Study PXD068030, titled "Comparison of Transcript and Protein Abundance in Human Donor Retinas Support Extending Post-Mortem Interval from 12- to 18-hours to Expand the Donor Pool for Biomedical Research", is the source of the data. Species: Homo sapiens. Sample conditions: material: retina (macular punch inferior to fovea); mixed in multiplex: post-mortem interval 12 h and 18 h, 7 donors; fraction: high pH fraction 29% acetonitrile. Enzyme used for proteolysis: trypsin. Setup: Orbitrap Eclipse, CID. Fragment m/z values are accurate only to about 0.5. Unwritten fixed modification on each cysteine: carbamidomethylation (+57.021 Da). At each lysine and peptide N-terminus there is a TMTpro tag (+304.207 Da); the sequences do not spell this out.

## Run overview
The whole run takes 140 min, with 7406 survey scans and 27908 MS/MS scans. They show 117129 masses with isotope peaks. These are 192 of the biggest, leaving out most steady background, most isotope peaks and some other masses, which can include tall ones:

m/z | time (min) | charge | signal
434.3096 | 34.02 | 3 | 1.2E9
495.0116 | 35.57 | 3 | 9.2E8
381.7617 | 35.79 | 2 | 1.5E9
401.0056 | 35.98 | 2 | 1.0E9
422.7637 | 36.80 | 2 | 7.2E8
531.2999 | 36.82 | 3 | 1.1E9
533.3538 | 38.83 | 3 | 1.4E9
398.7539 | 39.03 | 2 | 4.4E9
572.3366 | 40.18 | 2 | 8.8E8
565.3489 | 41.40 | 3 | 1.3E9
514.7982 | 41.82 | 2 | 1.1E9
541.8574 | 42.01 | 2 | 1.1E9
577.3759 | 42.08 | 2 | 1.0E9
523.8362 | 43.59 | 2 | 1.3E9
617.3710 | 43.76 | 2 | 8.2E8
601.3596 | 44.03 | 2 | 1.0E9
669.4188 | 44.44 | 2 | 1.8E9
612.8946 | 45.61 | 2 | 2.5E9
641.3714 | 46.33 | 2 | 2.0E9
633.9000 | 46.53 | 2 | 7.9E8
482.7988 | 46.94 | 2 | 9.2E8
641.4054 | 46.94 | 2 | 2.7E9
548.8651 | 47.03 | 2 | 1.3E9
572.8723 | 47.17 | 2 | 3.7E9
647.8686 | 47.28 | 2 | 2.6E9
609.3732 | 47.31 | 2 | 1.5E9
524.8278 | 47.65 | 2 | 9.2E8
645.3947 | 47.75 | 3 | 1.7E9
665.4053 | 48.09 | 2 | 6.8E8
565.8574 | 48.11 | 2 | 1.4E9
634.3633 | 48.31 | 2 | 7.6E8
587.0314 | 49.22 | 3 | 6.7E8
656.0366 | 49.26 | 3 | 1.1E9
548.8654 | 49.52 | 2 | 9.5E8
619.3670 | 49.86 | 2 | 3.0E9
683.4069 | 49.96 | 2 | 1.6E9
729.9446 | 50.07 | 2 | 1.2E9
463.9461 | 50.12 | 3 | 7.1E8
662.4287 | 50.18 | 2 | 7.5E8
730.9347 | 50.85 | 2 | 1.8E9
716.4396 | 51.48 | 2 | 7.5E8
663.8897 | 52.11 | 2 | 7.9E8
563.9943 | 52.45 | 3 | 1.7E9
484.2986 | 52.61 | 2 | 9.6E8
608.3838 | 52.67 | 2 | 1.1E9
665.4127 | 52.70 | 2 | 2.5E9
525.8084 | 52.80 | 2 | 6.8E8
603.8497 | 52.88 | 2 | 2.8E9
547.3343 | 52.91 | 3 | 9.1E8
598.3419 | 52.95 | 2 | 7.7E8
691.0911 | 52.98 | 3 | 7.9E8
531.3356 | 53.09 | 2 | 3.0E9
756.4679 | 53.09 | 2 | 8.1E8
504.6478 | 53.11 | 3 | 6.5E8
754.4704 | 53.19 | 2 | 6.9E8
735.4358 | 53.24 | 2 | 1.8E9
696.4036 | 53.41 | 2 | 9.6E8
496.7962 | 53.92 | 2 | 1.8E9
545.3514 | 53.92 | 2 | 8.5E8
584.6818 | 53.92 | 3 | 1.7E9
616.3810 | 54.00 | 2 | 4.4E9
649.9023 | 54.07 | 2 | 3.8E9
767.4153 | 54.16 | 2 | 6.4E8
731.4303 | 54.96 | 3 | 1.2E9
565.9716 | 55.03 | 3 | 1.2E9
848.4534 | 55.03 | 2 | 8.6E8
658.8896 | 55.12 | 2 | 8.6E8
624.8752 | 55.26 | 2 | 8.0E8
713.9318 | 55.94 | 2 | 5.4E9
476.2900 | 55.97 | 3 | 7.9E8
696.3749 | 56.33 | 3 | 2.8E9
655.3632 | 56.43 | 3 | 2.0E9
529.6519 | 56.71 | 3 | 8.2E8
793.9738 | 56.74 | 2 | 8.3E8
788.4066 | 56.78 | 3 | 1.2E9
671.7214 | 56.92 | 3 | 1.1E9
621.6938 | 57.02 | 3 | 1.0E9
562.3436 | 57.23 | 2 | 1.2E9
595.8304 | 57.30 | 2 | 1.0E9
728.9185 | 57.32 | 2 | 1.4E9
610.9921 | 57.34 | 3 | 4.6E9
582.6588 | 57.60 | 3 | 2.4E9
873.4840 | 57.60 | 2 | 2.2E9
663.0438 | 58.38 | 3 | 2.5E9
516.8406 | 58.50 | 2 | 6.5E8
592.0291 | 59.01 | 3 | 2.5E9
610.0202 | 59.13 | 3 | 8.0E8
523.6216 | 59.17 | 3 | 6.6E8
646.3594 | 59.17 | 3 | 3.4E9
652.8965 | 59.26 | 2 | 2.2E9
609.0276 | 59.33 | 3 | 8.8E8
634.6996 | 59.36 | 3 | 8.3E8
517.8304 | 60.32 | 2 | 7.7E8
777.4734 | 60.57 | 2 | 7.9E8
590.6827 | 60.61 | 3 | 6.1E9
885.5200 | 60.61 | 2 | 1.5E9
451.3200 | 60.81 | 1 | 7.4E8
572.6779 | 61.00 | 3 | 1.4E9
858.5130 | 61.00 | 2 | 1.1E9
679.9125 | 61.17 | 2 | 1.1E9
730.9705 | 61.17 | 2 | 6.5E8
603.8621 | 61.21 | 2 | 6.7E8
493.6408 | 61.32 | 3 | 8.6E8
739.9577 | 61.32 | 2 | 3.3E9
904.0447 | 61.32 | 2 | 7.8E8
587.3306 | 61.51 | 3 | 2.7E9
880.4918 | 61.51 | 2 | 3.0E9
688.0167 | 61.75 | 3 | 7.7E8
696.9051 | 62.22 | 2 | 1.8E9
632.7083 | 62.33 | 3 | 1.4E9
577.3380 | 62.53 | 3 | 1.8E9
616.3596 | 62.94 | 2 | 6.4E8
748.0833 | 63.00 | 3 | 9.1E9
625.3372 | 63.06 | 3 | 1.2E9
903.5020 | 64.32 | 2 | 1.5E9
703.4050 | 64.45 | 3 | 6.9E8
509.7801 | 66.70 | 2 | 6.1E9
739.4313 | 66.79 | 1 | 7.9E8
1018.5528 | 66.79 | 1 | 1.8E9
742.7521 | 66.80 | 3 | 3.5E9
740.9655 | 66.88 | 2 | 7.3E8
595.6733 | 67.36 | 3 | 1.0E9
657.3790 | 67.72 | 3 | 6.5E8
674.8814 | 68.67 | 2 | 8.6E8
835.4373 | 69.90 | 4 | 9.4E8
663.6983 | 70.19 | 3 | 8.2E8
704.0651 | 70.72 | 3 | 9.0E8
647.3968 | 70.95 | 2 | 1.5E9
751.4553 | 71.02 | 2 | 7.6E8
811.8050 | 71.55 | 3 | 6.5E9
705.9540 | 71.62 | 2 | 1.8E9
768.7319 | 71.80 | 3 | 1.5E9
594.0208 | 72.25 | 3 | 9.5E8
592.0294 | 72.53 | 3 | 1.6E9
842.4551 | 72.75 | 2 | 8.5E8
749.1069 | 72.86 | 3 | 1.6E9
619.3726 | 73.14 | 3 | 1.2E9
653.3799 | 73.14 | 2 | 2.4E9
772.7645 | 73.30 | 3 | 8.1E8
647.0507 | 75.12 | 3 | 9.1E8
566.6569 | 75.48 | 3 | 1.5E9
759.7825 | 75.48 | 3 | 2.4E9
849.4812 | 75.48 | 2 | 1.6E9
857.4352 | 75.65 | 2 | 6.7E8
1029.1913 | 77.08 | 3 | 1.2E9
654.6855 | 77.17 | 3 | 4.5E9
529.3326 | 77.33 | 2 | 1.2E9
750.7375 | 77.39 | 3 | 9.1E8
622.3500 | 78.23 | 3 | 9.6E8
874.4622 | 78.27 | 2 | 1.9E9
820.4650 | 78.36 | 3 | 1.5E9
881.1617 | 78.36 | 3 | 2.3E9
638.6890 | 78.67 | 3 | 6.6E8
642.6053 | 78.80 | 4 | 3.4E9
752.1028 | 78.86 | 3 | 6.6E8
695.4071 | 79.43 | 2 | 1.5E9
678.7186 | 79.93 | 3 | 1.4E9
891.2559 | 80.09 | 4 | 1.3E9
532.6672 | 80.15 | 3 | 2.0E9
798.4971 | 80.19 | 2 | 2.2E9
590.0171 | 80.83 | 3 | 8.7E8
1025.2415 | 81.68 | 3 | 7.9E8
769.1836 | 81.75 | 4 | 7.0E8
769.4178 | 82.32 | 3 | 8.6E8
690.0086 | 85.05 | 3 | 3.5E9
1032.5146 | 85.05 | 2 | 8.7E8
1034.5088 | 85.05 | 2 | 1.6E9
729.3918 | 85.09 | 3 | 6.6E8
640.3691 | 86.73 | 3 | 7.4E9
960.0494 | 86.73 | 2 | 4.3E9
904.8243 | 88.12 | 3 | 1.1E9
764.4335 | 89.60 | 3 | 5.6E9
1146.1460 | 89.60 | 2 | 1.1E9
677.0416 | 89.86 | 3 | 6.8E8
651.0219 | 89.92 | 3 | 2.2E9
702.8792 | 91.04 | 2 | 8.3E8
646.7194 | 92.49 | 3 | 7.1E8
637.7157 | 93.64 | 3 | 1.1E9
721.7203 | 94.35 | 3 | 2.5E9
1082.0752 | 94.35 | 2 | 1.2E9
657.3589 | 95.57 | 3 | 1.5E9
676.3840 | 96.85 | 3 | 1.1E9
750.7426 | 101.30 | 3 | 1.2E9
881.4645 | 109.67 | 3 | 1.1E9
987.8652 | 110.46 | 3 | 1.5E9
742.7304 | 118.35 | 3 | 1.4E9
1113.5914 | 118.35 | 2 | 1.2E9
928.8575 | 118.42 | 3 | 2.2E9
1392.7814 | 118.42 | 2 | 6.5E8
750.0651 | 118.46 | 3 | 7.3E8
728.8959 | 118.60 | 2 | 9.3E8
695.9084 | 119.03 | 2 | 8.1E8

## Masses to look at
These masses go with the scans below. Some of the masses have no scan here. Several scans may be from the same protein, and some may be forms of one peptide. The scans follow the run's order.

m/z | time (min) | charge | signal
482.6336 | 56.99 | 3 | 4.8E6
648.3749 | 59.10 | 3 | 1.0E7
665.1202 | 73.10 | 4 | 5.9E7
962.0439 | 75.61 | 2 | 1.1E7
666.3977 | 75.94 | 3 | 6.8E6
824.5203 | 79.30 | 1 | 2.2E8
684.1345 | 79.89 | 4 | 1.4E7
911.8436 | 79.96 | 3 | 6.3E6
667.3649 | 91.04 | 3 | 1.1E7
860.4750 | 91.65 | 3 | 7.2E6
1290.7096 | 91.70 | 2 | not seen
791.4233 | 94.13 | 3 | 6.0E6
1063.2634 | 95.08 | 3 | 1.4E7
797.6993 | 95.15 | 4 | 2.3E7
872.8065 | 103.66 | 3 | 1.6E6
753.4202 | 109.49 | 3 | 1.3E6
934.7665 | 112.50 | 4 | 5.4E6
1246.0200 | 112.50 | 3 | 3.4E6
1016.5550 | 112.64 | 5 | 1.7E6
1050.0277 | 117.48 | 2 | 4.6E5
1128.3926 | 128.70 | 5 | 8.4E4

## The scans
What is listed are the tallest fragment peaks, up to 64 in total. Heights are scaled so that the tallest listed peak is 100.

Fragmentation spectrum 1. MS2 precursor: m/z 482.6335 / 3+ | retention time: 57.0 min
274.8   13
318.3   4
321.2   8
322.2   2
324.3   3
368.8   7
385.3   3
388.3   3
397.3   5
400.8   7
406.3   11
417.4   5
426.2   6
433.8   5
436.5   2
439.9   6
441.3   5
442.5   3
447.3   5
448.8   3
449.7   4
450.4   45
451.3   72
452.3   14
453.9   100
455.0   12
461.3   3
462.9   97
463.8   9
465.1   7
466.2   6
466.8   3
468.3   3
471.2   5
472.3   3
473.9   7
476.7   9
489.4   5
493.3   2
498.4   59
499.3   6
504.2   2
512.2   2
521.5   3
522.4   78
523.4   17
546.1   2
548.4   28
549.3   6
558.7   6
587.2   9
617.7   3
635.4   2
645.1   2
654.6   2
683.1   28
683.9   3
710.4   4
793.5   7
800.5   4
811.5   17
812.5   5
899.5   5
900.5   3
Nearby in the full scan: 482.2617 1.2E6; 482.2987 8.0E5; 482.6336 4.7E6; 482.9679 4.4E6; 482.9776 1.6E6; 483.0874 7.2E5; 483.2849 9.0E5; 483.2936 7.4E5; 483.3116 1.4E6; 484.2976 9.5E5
Candidates:
1) YIETLAK: moderate
2) EIYTLAK: very weak
More than one peptide fits the precursor and some of the fragments.
Protein: CLIP-associating protein 2 (CLASP2, O75122), if the peptide is right
Fragment assignments, assuming the first: 368.8 y4²⁺ | 406.3 b4²⁺ | 451.3 y1 | 452.3 y1 iso1 | 453.9 b5-H2O²⁺ | 462.9 b5²⁺ | 468.3 b1 | 476.7 precursor-H2O³⁺ | 498.4 b6²⁺ | 522.4 y2 | 523.4 y2 iso1 | 635.4 y3 | 710.4 b3 | 811.5 b4 | 812.5 b4 iso1

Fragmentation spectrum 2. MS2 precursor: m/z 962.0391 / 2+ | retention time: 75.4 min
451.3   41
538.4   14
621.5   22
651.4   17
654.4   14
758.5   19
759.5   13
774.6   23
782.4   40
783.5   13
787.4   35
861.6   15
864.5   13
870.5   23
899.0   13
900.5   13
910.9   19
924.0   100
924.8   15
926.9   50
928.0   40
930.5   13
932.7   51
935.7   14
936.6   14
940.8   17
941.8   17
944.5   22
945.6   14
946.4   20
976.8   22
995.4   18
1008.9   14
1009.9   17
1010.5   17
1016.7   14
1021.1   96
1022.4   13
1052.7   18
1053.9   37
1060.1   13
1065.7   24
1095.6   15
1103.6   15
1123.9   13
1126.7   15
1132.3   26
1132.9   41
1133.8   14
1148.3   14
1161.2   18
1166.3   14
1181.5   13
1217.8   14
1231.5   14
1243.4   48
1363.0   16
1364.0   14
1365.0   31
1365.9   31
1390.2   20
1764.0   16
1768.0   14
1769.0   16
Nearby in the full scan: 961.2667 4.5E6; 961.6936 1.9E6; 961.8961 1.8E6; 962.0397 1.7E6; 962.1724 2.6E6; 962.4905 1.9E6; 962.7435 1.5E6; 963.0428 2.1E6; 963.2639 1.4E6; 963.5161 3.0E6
Candidates:
1) YCIELSAQPVGLIR: strong
Protein: BBSome complex member BBS1 (BBS1, Q8NFJ9)
Fragment assignments: 654.4 y6 | 782.4 y7 | 783.5 y7 iso1 | 870.5 b4 | 940.8 y9 | 1052.7 b6-H2O | 1053.9 y10

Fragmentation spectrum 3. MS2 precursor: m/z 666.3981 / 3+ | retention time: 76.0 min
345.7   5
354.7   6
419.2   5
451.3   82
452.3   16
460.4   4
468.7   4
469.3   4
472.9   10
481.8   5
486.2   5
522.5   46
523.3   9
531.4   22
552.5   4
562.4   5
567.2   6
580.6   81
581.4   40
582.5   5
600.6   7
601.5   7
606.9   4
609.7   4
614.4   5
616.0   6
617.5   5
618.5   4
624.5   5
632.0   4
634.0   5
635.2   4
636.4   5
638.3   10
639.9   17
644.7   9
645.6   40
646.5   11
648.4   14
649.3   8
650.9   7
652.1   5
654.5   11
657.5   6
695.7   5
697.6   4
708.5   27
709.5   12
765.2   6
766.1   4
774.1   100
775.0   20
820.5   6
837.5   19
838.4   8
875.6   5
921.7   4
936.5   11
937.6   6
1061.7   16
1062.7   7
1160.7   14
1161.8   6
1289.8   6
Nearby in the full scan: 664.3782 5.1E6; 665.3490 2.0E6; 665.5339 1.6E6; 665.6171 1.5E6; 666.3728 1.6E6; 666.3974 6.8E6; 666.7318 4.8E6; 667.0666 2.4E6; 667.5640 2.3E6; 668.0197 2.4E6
Candidates:
1) LISSGLSVVEQEK: very strong
Protein: Gamma-enolase (ENO2, P09104)
Fragment assignments: 354.7 y3²⁺ | 419.2 y4²⁺ | 451.3 y1 | 452.3 y1 iso1 | 472.9 b7-H2O²⁺ | 481.8 b7²⁺ | 522.5 b8-H2O²⁺ | 531.4 b2 | 580.6 b9²⁺ or y2 | 636.4 b10-H2O²⁺ | 645.6 b10²⁺ | 708.5 y3 | 774.1 b12²⁺ | 820.5 y4-NH3 | 837.5 y4 | 838.4 y4 iso1 | 875.6 b6 | 936.5 y5 | 937.6 y5 iso1 | 1061.7 b8 | 1062.7 b8 iso1 | 1160.7 b9 | 1161.8 b9 iso1 | 1289.8 b10

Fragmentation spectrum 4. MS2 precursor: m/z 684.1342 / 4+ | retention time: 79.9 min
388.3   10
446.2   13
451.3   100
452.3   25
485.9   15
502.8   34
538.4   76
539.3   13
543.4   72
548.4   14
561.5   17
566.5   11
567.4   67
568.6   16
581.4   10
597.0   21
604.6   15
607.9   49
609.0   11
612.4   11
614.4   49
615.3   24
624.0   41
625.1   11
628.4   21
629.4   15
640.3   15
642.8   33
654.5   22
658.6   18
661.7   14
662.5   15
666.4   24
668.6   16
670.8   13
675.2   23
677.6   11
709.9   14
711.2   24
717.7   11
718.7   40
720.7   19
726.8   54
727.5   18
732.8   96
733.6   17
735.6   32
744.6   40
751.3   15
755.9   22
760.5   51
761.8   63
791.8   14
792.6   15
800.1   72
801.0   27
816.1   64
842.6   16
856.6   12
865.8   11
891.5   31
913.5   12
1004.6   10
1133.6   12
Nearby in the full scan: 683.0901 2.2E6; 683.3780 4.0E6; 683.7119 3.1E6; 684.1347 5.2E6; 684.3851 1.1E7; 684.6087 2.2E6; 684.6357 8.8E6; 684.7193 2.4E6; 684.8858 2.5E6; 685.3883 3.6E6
Candidates:
1) LDNLMLELDGTEN[+0.9840]KSK: very strong
Protein: Gamma-enolase (ENO2, P09104)
Fragment assignments: 451.3 y1 | 452.3 y1 iso1 | 485.9 y3²⁺ | 538.4 y2 | 539.3 y2 iso1 | 543.4 y4²⁺ | 607.9 y5²⁺ | 624.0 b8²⁺ | 709.9 b10²⁺ | 744.6 y8²⁺ | 760.5 b4 or b11²⁺ | 816.1 b12-H2O²⁺ | 865.8 y10²⁺ | 891.5 b5 | 1004.6 b6 | 1133.6 b7

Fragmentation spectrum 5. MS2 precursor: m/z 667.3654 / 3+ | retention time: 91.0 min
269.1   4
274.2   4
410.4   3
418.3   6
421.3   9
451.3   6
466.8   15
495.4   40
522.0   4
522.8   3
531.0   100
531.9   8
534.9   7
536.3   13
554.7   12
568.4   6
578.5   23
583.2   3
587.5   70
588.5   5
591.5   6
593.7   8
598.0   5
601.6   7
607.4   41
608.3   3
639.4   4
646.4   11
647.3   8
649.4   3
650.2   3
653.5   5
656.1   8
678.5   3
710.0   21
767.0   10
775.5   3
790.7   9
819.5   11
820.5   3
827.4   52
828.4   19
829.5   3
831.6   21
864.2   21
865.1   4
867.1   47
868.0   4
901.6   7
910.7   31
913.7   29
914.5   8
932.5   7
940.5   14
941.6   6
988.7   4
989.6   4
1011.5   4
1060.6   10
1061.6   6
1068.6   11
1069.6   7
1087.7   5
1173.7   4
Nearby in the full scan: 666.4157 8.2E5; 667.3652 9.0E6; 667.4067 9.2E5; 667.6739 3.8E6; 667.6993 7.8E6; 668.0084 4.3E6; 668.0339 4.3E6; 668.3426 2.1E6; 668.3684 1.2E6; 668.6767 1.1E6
Candidates:
1) ITGDQLGALYQDFVR: very strong
Protein: Gamma-enolase (ENO2, P09104)
Fragment assignments: 274.2 y2 | 418.3 b1 | 421.3 y3 | 466.8 b6²⁺ | 495.4 b7²⁺ | 531.0 b8²⁺ | 534.9 y9²⁺ | 536.3 y4 | 578.5 b9-H2O²⁺ | 587.5 b9²⁺ | 591.5 y10²⁺ | 646.4 y11-H2O²⁺ or y5-H2O | 790.7 b12²⁺ | 819.5 b5 | 820.5 b5 iso1 | 827.4 y6 | 828.4 y6 iso1 | 864.2 b13²⁺ | 913.7 b14²⁺ | 932.5 b6 | 940.5 y7 | 941.6 y7 iso1 | 1011.5 y8 | 1060.6 b8 | 1061.6 b8 iso1 | 1068.6 y9 | 1069.6 y9 iso1 | 1173.7 b9

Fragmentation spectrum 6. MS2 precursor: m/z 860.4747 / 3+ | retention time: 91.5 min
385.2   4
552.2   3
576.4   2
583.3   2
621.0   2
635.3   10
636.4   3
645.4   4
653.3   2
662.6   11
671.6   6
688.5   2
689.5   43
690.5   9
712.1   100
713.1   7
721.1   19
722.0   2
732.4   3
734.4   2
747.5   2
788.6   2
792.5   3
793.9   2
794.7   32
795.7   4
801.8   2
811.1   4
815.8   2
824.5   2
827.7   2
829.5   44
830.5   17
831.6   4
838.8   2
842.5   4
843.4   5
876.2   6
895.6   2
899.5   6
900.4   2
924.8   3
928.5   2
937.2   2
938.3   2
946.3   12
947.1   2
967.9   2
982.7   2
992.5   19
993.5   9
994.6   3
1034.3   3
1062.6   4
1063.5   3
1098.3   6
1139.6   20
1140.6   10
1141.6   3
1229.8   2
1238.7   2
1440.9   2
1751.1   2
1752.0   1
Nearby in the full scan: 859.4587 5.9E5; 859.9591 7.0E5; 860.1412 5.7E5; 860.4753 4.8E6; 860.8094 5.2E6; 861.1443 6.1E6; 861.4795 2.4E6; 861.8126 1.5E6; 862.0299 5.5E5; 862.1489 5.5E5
Candidates:
1) SALIPPVEETVFYPSPYPIR: very strong
Protein: Presenilin-associated rhomboid-like protein, mitochondrial (PARL, Q9H300)
Fragment assignments: 385.2 y3 | 576.4 b3 | 645.4 y5 | 662.6 b10-H2O²⁺ | 689.5 b4 | 690.5 b4 iso1 | 712.1 b11-H2O²⁺ | 721.1 b11²⁺ | 732.4 y6 | 794.7 b12²⁺ | 829.5 y7 | 830.5 y7 iso1 | 876.2 b13²⁺ | 924.8 b14²⁺ | 937.2 y16-H2O²⁺ | 946.3 y16²⁺ | 982.7 b7 | 992.5 y8 | 993.5 y8 iso1 | 1098.3 b17²⁺ | 1139.6 y9 | 1140.6 y9 iso1 | 1238.7 y10 | 1440.9 b11 | 1751.1 b13 | 1752.0 b13 iso1

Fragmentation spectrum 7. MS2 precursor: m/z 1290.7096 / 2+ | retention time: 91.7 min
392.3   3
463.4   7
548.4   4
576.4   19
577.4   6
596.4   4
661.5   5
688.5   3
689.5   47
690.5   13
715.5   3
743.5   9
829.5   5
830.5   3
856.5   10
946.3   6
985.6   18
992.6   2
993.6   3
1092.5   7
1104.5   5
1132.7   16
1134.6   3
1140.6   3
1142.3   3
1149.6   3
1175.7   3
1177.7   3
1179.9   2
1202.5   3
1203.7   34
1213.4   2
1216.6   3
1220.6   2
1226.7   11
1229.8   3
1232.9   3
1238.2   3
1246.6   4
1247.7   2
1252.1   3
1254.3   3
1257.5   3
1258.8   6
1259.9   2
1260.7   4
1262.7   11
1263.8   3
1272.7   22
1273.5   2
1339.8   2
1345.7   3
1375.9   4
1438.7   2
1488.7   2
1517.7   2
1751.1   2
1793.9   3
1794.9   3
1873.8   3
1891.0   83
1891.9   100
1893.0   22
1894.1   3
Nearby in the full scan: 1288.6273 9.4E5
Candidates:
1) SALIPPVEETVFYPSPYPIR with an M+1 precursor: very strong
Protein: Presenilin-associated rhomboid-like protein, mitochondrial (PARL, Q9H300)
Fragment assignments: 392.3 b1 | 463.4 b2 | 576.4 b3 | 577.4 b3 iso1 | 661.5 a4 | 689.5 b4 | 690.5 b4 iso1 | 715.5 y6-NH3 | 829.5 y7 | 830.5 y7 iso1 | 992.6 y8 | 993.6 y17-H2O²⁺ | 1220.6 y10-H2O | 1339.8 y11 | 1751.1 b13 | 1793.9 y15 | 1794.9 y15 iso1 | 1891.0 y16 | 1891.9 y16 iso1

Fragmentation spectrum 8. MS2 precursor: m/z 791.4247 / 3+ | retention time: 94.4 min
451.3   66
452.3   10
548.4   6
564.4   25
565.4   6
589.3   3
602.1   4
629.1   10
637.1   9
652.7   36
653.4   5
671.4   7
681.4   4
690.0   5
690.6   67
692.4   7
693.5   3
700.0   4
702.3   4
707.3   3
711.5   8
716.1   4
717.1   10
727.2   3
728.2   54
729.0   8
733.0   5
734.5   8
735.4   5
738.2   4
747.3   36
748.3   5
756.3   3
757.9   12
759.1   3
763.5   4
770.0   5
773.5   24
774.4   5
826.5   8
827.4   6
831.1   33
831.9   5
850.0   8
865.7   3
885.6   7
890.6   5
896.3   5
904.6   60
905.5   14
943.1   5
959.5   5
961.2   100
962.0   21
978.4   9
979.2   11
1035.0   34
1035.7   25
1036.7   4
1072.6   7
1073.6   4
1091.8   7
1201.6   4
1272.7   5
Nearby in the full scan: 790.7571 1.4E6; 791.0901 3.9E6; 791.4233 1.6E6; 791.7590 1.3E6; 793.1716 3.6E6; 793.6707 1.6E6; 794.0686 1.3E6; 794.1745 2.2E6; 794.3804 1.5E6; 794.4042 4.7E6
Candidates:
1) FENTYIEACLDFIK with an M+1 precursor: strong
Protein: 4'-phosphopantetheine phosphatase (PANK4, Q9NVE7)
Fragment assignments: 451.3 y1 | 564.4 y2 | 565.4 y2 iso1 | 637.1 b8²⁺ | 711.5 y3 | 717.1 b9²⁺ | 773.5 b10²⁺ | 826.5 y4 | 831.1 b11²⁺ | 904.6 b12²⁺ | 959.5 b5 | 961.2 b13²⁺ | 1072.6 b6 | 1073.6 b6 iso1 | 1201.6 b7 | 1272.7 b8

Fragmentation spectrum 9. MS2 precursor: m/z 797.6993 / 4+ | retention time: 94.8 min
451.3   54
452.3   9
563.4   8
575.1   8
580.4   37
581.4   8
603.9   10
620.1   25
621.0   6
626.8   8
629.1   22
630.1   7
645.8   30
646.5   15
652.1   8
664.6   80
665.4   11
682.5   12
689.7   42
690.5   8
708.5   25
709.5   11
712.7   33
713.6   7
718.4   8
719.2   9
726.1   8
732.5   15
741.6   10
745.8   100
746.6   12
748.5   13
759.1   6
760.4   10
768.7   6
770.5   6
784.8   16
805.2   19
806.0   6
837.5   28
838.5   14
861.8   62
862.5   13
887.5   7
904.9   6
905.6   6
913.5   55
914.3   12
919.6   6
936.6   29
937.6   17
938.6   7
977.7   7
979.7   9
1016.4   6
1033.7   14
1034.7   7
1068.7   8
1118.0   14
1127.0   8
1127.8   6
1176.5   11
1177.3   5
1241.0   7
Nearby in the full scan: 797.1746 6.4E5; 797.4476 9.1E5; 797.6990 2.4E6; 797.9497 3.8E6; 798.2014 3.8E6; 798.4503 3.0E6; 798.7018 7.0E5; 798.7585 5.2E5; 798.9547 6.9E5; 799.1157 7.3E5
Compared with scan 3, the neutral mass is about 1190.60 Da heavier. Shared peaks include that scan's y1, y3, y4 and y5. Shifted by that mass, divided by the ion's charge: scan 3's b10²⁺ to 1241.0 (b22²⁺ here).
Candidates:
1) AVDHIN[+0.9840]STIAPALISSGLSVVEQEK: strong
Protein: Gamma-enolase (ENO2, P09104)
Fragment assignments: 451.3 y1 | 452.3 y1 iso1 | 563.4 y2-NH3 | 580.4 y2 | 581.4 y2 iso1 | 629.1 b9²⁺ | 664.6 b10²⁺ | 708.5 y3 | 709.5 y3 iso1 | 748.5 b12²⁺ | 805.2 b13²⁺ | 837.5 y4 | 838.5 y4 iso1 | 861.8 b14²⁺ | 919.6 y5-NH3 | 936.6 y5 | 1033.7 b18²⁺ | 1127.0 b20²⁺ | 1176.5 b21²⁺ | 1241.0 b22²⁺

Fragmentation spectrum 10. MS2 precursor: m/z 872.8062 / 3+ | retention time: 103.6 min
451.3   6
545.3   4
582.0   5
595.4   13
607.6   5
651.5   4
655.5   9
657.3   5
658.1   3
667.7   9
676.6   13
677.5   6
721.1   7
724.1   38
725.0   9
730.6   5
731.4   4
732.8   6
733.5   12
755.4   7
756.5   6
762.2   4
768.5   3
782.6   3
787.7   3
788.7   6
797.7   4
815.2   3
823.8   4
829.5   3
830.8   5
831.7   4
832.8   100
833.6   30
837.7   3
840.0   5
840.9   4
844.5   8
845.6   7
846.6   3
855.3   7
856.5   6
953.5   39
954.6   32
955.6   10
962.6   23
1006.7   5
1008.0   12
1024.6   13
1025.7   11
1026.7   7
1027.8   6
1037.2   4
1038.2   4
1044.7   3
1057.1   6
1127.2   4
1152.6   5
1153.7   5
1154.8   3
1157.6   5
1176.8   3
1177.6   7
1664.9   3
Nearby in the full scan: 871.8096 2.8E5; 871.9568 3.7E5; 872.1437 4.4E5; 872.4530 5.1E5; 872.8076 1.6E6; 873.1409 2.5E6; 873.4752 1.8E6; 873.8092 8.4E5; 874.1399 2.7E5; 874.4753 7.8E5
Candidates:
1) GLTWLMEDTLQAPTPLQIER: strong
Protein: 1-phosphatidylinositol 4,5-bisphosphate phosphodiesterase gamma-1 (PLCG1, P19174)
Fragment assignments: 545.3 y4 | 676.6 b9²⁺ | 724.1 b10-H2O²⁺ | 755.4 y6 | 832.8 b12²⁺ | 953.5 y8 | 1024.6 y9 | 1152.6 y10

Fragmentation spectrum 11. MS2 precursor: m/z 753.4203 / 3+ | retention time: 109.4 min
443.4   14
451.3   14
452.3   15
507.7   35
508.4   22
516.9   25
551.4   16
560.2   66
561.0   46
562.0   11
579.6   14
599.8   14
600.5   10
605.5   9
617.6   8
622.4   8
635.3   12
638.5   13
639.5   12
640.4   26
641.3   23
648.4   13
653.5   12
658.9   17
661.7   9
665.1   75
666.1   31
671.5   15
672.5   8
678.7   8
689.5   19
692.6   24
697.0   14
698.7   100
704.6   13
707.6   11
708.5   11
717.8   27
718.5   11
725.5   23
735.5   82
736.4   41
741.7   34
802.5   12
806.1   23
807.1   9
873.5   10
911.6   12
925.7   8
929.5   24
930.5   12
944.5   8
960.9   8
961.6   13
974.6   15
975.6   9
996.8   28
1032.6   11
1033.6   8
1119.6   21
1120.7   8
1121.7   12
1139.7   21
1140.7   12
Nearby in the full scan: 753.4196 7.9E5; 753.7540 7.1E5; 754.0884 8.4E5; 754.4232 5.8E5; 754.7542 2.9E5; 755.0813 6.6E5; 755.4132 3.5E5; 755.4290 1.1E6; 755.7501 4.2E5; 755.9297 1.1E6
Candidates:
1) GPLVMTESPLPALPAAAATF: strong
Protein: BBSome complex member BBS1 (BBS1, Q8NFJ9)
Fragment assignments: 551.4 y6 | 648.4 y7 | 653.5 b4-H2O | 671.5 b4 | 672.5 b4 iso1 | 802.5 b5 | 806.1 b13²⁺ | 925.7 b16²⁺ | 929.5 y10 | 930.5 y10 iso1 | 960.9 b17²⁺ | 996.8 b18²⁺ | 1032.6 b7 | 1033.6 b7 iso1 | 1119.6 b8 | 1120.7 b8 iso1 | 1139.7 y12 | 1140.7 y12 iso1

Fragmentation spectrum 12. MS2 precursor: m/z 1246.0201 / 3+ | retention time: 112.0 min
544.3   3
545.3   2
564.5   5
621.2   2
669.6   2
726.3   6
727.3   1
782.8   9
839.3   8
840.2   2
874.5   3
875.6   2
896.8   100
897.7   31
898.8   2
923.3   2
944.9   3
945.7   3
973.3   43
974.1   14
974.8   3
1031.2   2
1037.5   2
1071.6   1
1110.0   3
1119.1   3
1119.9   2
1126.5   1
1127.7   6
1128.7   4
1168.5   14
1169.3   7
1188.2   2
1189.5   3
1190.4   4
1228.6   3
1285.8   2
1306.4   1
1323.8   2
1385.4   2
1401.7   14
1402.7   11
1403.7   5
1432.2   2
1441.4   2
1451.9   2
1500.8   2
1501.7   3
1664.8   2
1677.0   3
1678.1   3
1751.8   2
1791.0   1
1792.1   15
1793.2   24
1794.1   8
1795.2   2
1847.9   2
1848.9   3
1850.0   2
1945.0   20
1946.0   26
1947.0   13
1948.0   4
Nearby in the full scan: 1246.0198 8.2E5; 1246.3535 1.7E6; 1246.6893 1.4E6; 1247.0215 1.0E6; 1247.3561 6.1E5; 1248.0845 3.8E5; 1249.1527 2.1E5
Candidates:
1) LERPLVDLPLLLDPPSYVPDTVDLTDDALAR: very strong
Protein: 4'-phosphopantetheine phosphatase (PANK4, Q9NVE7)
Fragment assignments: 564.5 b7²⁺ | 726.3 b10²⁺ | 782.8 b11²⁺ | 839.3 b12²⁺ | 874.5 y8 | 875.6 y8 iso1 | 896.8 b13²⁺ | 973.3 y18²⁺ | 1119.1 b17²⁺ | 1127.7 b7 | 1128.7 b7 iso1 | 1168.5 b18²⁺ | 1189.5 y11 | 1401.7 y13 | 1402.7 y13 iso1 | 1677.0 b12 | 1678.1 b12 iso1 | 1792.1 b13 | 1847.9 y17 | 1848.9 y17 iso1 | 1945.0 y18 | 1946.0 y18 iso1

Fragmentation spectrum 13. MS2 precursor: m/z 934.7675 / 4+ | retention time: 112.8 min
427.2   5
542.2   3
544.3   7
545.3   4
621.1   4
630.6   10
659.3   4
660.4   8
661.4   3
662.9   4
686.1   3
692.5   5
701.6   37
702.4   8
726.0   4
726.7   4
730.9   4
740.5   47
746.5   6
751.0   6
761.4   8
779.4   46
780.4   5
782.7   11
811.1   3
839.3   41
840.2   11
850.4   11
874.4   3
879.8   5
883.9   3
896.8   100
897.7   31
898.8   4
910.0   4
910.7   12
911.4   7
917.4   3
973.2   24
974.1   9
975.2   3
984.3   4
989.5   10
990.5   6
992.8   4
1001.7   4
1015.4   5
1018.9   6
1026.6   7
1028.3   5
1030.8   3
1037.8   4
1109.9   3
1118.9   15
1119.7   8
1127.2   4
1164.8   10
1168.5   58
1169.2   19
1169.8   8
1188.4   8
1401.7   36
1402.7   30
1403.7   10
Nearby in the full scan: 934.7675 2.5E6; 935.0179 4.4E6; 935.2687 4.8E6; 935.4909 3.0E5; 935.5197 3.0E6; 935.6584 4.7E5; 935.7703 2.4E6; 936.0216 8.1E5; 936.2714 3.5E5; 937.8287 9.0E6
The same neutral mass as scan 12, in a different charge state. Recurring here: scan 12's b11²⁺, b12²⁺, b13²⁺, b17²⁺, b18²⁺, y8, y13 and y18²⁺.
Candidates:
1) LERPLVDLPLLLDPPSYVPDTVDLTDDALAR: strong
Protein: 4'-phosphopantetheine phosphatase (PANK4, Q9NVE7)
Fragment assignments: 660.4 y6 | 661.4 y6 iso1 | 701.6 y13²⁺ | 726.0 b10²⁺ | 751.0 y14²⁺ | 761.4 y7 | 782.7 b11²⁺ | 839.3 b12²⁺ | 874.4 y8 | 896.8 b13²⁺ | 973.2 y18²⁺ | 989.5 y9 | 990.5 y9 iso1 | 1118.9 b17²⁺ | 1168.5 b18²⁺ | 1401.7 y13 | 1402.7 y13 iso1

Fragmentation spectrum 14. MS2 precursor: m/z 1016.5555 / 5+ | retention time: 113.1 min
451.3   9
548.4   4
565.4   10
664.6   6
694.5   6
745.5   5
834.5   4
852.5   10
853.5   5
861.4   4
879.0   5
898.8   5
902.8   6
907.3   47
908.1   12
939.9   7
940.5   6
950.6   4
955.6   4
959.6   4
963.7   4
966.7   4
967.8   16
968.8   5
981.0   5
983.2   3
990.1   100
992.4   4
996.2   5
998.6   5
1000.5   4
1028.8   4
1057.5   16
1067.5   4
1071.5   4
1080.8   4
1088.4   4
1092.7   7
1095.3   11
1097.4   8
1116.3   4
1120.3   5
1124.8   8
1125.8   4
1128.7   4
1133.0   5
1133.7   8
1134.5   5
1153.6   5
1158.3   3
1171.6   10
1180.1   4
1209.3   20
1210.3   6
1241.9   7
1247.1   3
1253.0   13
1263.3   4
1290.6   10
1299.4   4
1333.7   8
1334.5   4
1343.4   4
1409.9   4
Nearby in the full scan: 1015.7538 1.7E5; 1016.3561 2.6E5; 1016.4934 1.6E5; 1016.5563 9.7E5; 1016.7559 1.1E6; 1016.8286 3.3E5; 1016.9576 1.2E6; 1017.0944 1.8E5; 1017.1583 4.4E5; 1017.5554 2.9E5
Candidates:
1) AVDHIN[+0.9840]STIAPALISSGLSVVEQEKLDNLMLELDGTENK with an M+1 precursor: moderate
2) AVDHINSTIAPALISSGLSVVEQEKLDN[+0.9840]LMLELDGTENK with an M+1 precursor: very weak
Protein: Gamma-enolase (ENO2, P09104)
Fragment assignments, assuming the first: 451.3 y1 | 548.4 y2-NH3 | 565.4 y2 | 694.5 y3 | 834.5 y5-H2O | 852.5 y5 | 853.5 y5 iso1 | 955.6 b6 | 1057.5 b25³⁺ | 1095.3 b26³⁺ | 1171.6 b28³⁺ or y15²⁺ | 1209.3 b29³⁺ | 1253.0 b30³⁺ | 1290.6 b31³⁺ | 1333.7 b32³⁺

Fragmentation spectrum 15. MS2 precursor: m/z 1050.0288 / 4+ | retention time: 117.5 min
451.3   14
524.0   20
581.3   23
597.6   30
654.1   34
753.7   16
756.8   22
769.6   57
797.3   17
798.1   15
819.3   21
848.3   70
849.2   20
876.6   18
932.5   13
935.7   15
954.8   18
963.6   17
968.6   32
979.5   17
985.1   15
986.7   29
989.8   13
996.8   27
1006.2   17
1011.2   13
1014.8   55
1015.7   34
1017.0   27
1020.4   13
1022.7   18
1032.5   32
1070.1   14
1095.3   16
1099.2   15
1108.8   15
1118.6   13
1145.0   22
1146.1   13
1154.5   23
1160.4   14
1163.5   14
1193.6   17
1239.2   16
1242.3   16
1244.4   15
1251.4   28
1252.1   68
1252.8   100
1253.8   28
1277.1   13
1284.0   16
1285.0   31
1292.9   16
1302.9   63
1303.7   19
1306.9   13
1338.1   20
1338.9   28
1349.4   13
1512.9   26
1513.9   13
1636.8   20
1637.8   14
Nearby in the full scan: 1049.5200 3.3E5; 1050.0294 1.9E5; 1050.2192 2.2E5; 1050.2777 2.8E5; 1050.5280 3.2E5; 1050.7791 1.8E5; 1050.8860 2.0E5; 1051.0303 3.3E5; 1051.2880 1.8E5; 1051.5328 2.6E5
Candidates:
1) VDDEILGFISEATPLGGIQAASTESCNQQLDLALCR with an M+1 precursor: weak
2) EM[+15.9949]QDAFQNAYMELGGLGERVLGFCQLNLPSGK: very weak
More than one peptide fits the precursor and some of the fragments.
Protein: Lamina-associated polypeptide 2, isoform alpha (TMPO, P42166), if the peptide is right
Fragment assignments, assuming the first: 597.6 b8²⁺ | 654.1 b9²⁺ | 876.6 b5 | 1193.6 b8 | 1252.1 y23²⁺ | 1306.9 b9 | 1338.1 y25²⁺

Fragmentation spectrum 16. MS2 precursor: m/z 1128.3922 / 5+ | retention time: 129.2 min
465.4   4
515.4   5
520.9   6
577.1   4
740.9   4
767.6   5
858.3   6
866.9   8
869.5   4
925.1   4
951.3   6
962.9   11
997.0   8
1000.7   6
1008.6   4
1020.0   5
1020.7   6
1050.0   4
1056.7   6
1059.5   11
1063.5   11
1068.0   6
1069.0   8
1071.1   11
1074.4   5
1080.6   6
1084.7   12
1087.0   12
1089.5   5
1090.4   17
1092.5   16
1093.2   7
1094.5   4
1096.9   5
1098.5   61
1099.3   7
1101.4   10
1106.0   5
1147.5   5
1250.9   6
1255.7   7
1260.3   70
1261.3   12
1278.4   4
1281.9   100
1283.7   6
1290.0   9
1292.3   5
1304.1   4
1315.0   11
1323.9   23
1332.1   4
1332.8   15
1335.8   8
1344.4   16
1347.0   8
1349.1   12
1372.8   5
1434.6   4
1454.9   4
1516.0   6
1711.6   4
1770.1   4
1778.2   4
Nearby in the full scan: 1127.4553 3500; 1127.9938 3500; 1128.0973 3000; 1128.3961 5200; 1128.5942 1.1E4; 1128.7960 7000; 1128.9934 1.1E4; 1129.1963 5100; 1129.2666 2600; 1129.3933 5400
Candidates: no peptide assigned

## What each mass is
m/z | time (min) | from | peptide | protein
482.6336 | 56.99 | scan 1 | YIETLAK (uncertain) | CLASP2, if the peptide is right
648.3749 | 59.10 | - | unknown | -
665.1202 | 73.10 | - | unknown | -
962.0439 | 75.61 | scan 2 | YCIELSAQPVGLIR | BBS1
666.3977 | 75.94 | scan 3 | LISSGLSVVEQEK | ENO2
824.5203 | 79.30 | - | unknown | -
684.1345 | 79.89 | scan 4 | LDNLMLELDGTEN[+0.9840]KSK | ENO2
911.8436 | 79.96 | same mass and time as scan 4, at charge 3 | LDNLMLELDGTEN[+0.9840]KSK | ENO2
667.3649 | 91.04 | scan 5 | ITGDQLGALYQDFVR | ENO2
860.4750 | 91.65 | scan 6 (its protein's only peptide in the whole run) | SALIPPVEETVFYPSPYPIR | PARL (rests on one peptide)
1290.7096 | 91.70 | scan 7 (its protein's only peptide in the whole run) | SALIPPVEETVFYPSPYPIR with an M+1 precursor | PARL (rests on one peptide)
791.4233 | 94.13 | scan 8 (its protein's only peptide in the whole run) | FENTYIEACLDFIK with an M+1 precursor | PANK4 (rests on one peptide)
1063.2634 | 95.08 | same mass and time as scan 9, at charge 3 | AVDHIN[+0.9840]STIAPALISSGLSVVEQEK | ENO2
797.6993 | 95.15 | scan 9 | AVDHIN[+0.9840]STIAPALISSGLSVVEQEK | ENO2
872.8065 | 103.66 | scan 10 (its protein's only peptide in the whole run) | GLTWLMEDTLQAPTPLQIER | PLCG1 (rests on one peptide)
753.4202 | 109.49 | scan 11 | GPLVMTESPLPALPAAAATF | BBS1
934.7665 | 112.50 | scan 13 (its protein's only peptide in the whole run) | LERPLVDLPLLLDPPSYVPDTVDLTDDALAR | PANK4 (rests on one peptide)
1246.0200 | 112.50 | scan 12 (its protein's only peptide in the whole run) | LERPLVDLPLLLDPPSYVPDTVDLTDDALAR | PANK4 (rests on one peptide)
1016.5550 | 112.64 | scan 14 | AVDHIN[+0.9840]STIAPALISSGLSVVEQEKLDNLMLELDGTENK with an M+1 precursor (uncertain) | ENO2
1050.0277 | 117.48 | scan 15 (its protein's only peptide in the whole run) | VDDEILGFISEATPLGGIQAASTESCNQQLDLALCR with an M+1 precursor (only a guess) | TMPO, if the peptide is right (rests on one peptide)
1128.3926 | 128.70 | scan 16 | unknown | -

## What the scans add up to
- Scans 2 and 11: 2 peptides of BBSome complex member BBS1 (BBS1, Q8NFJ9). These scans cover residues 73-92 and 284-297 of its 593 residues.
- Scans 3, 4, 5, 9 and 14: 5 peptides of Gamma-enolase (ENO2, P09104). These scans cover residues 65-105 and 271-285 of its 434 residues.
- Scans 8, 12 and 13: 2 peptides of 4'-phosphopantetheine phosphatase (PANK4, Q9NVE7). These scans cover residues 96-109 and 415-445 of its 773 residues.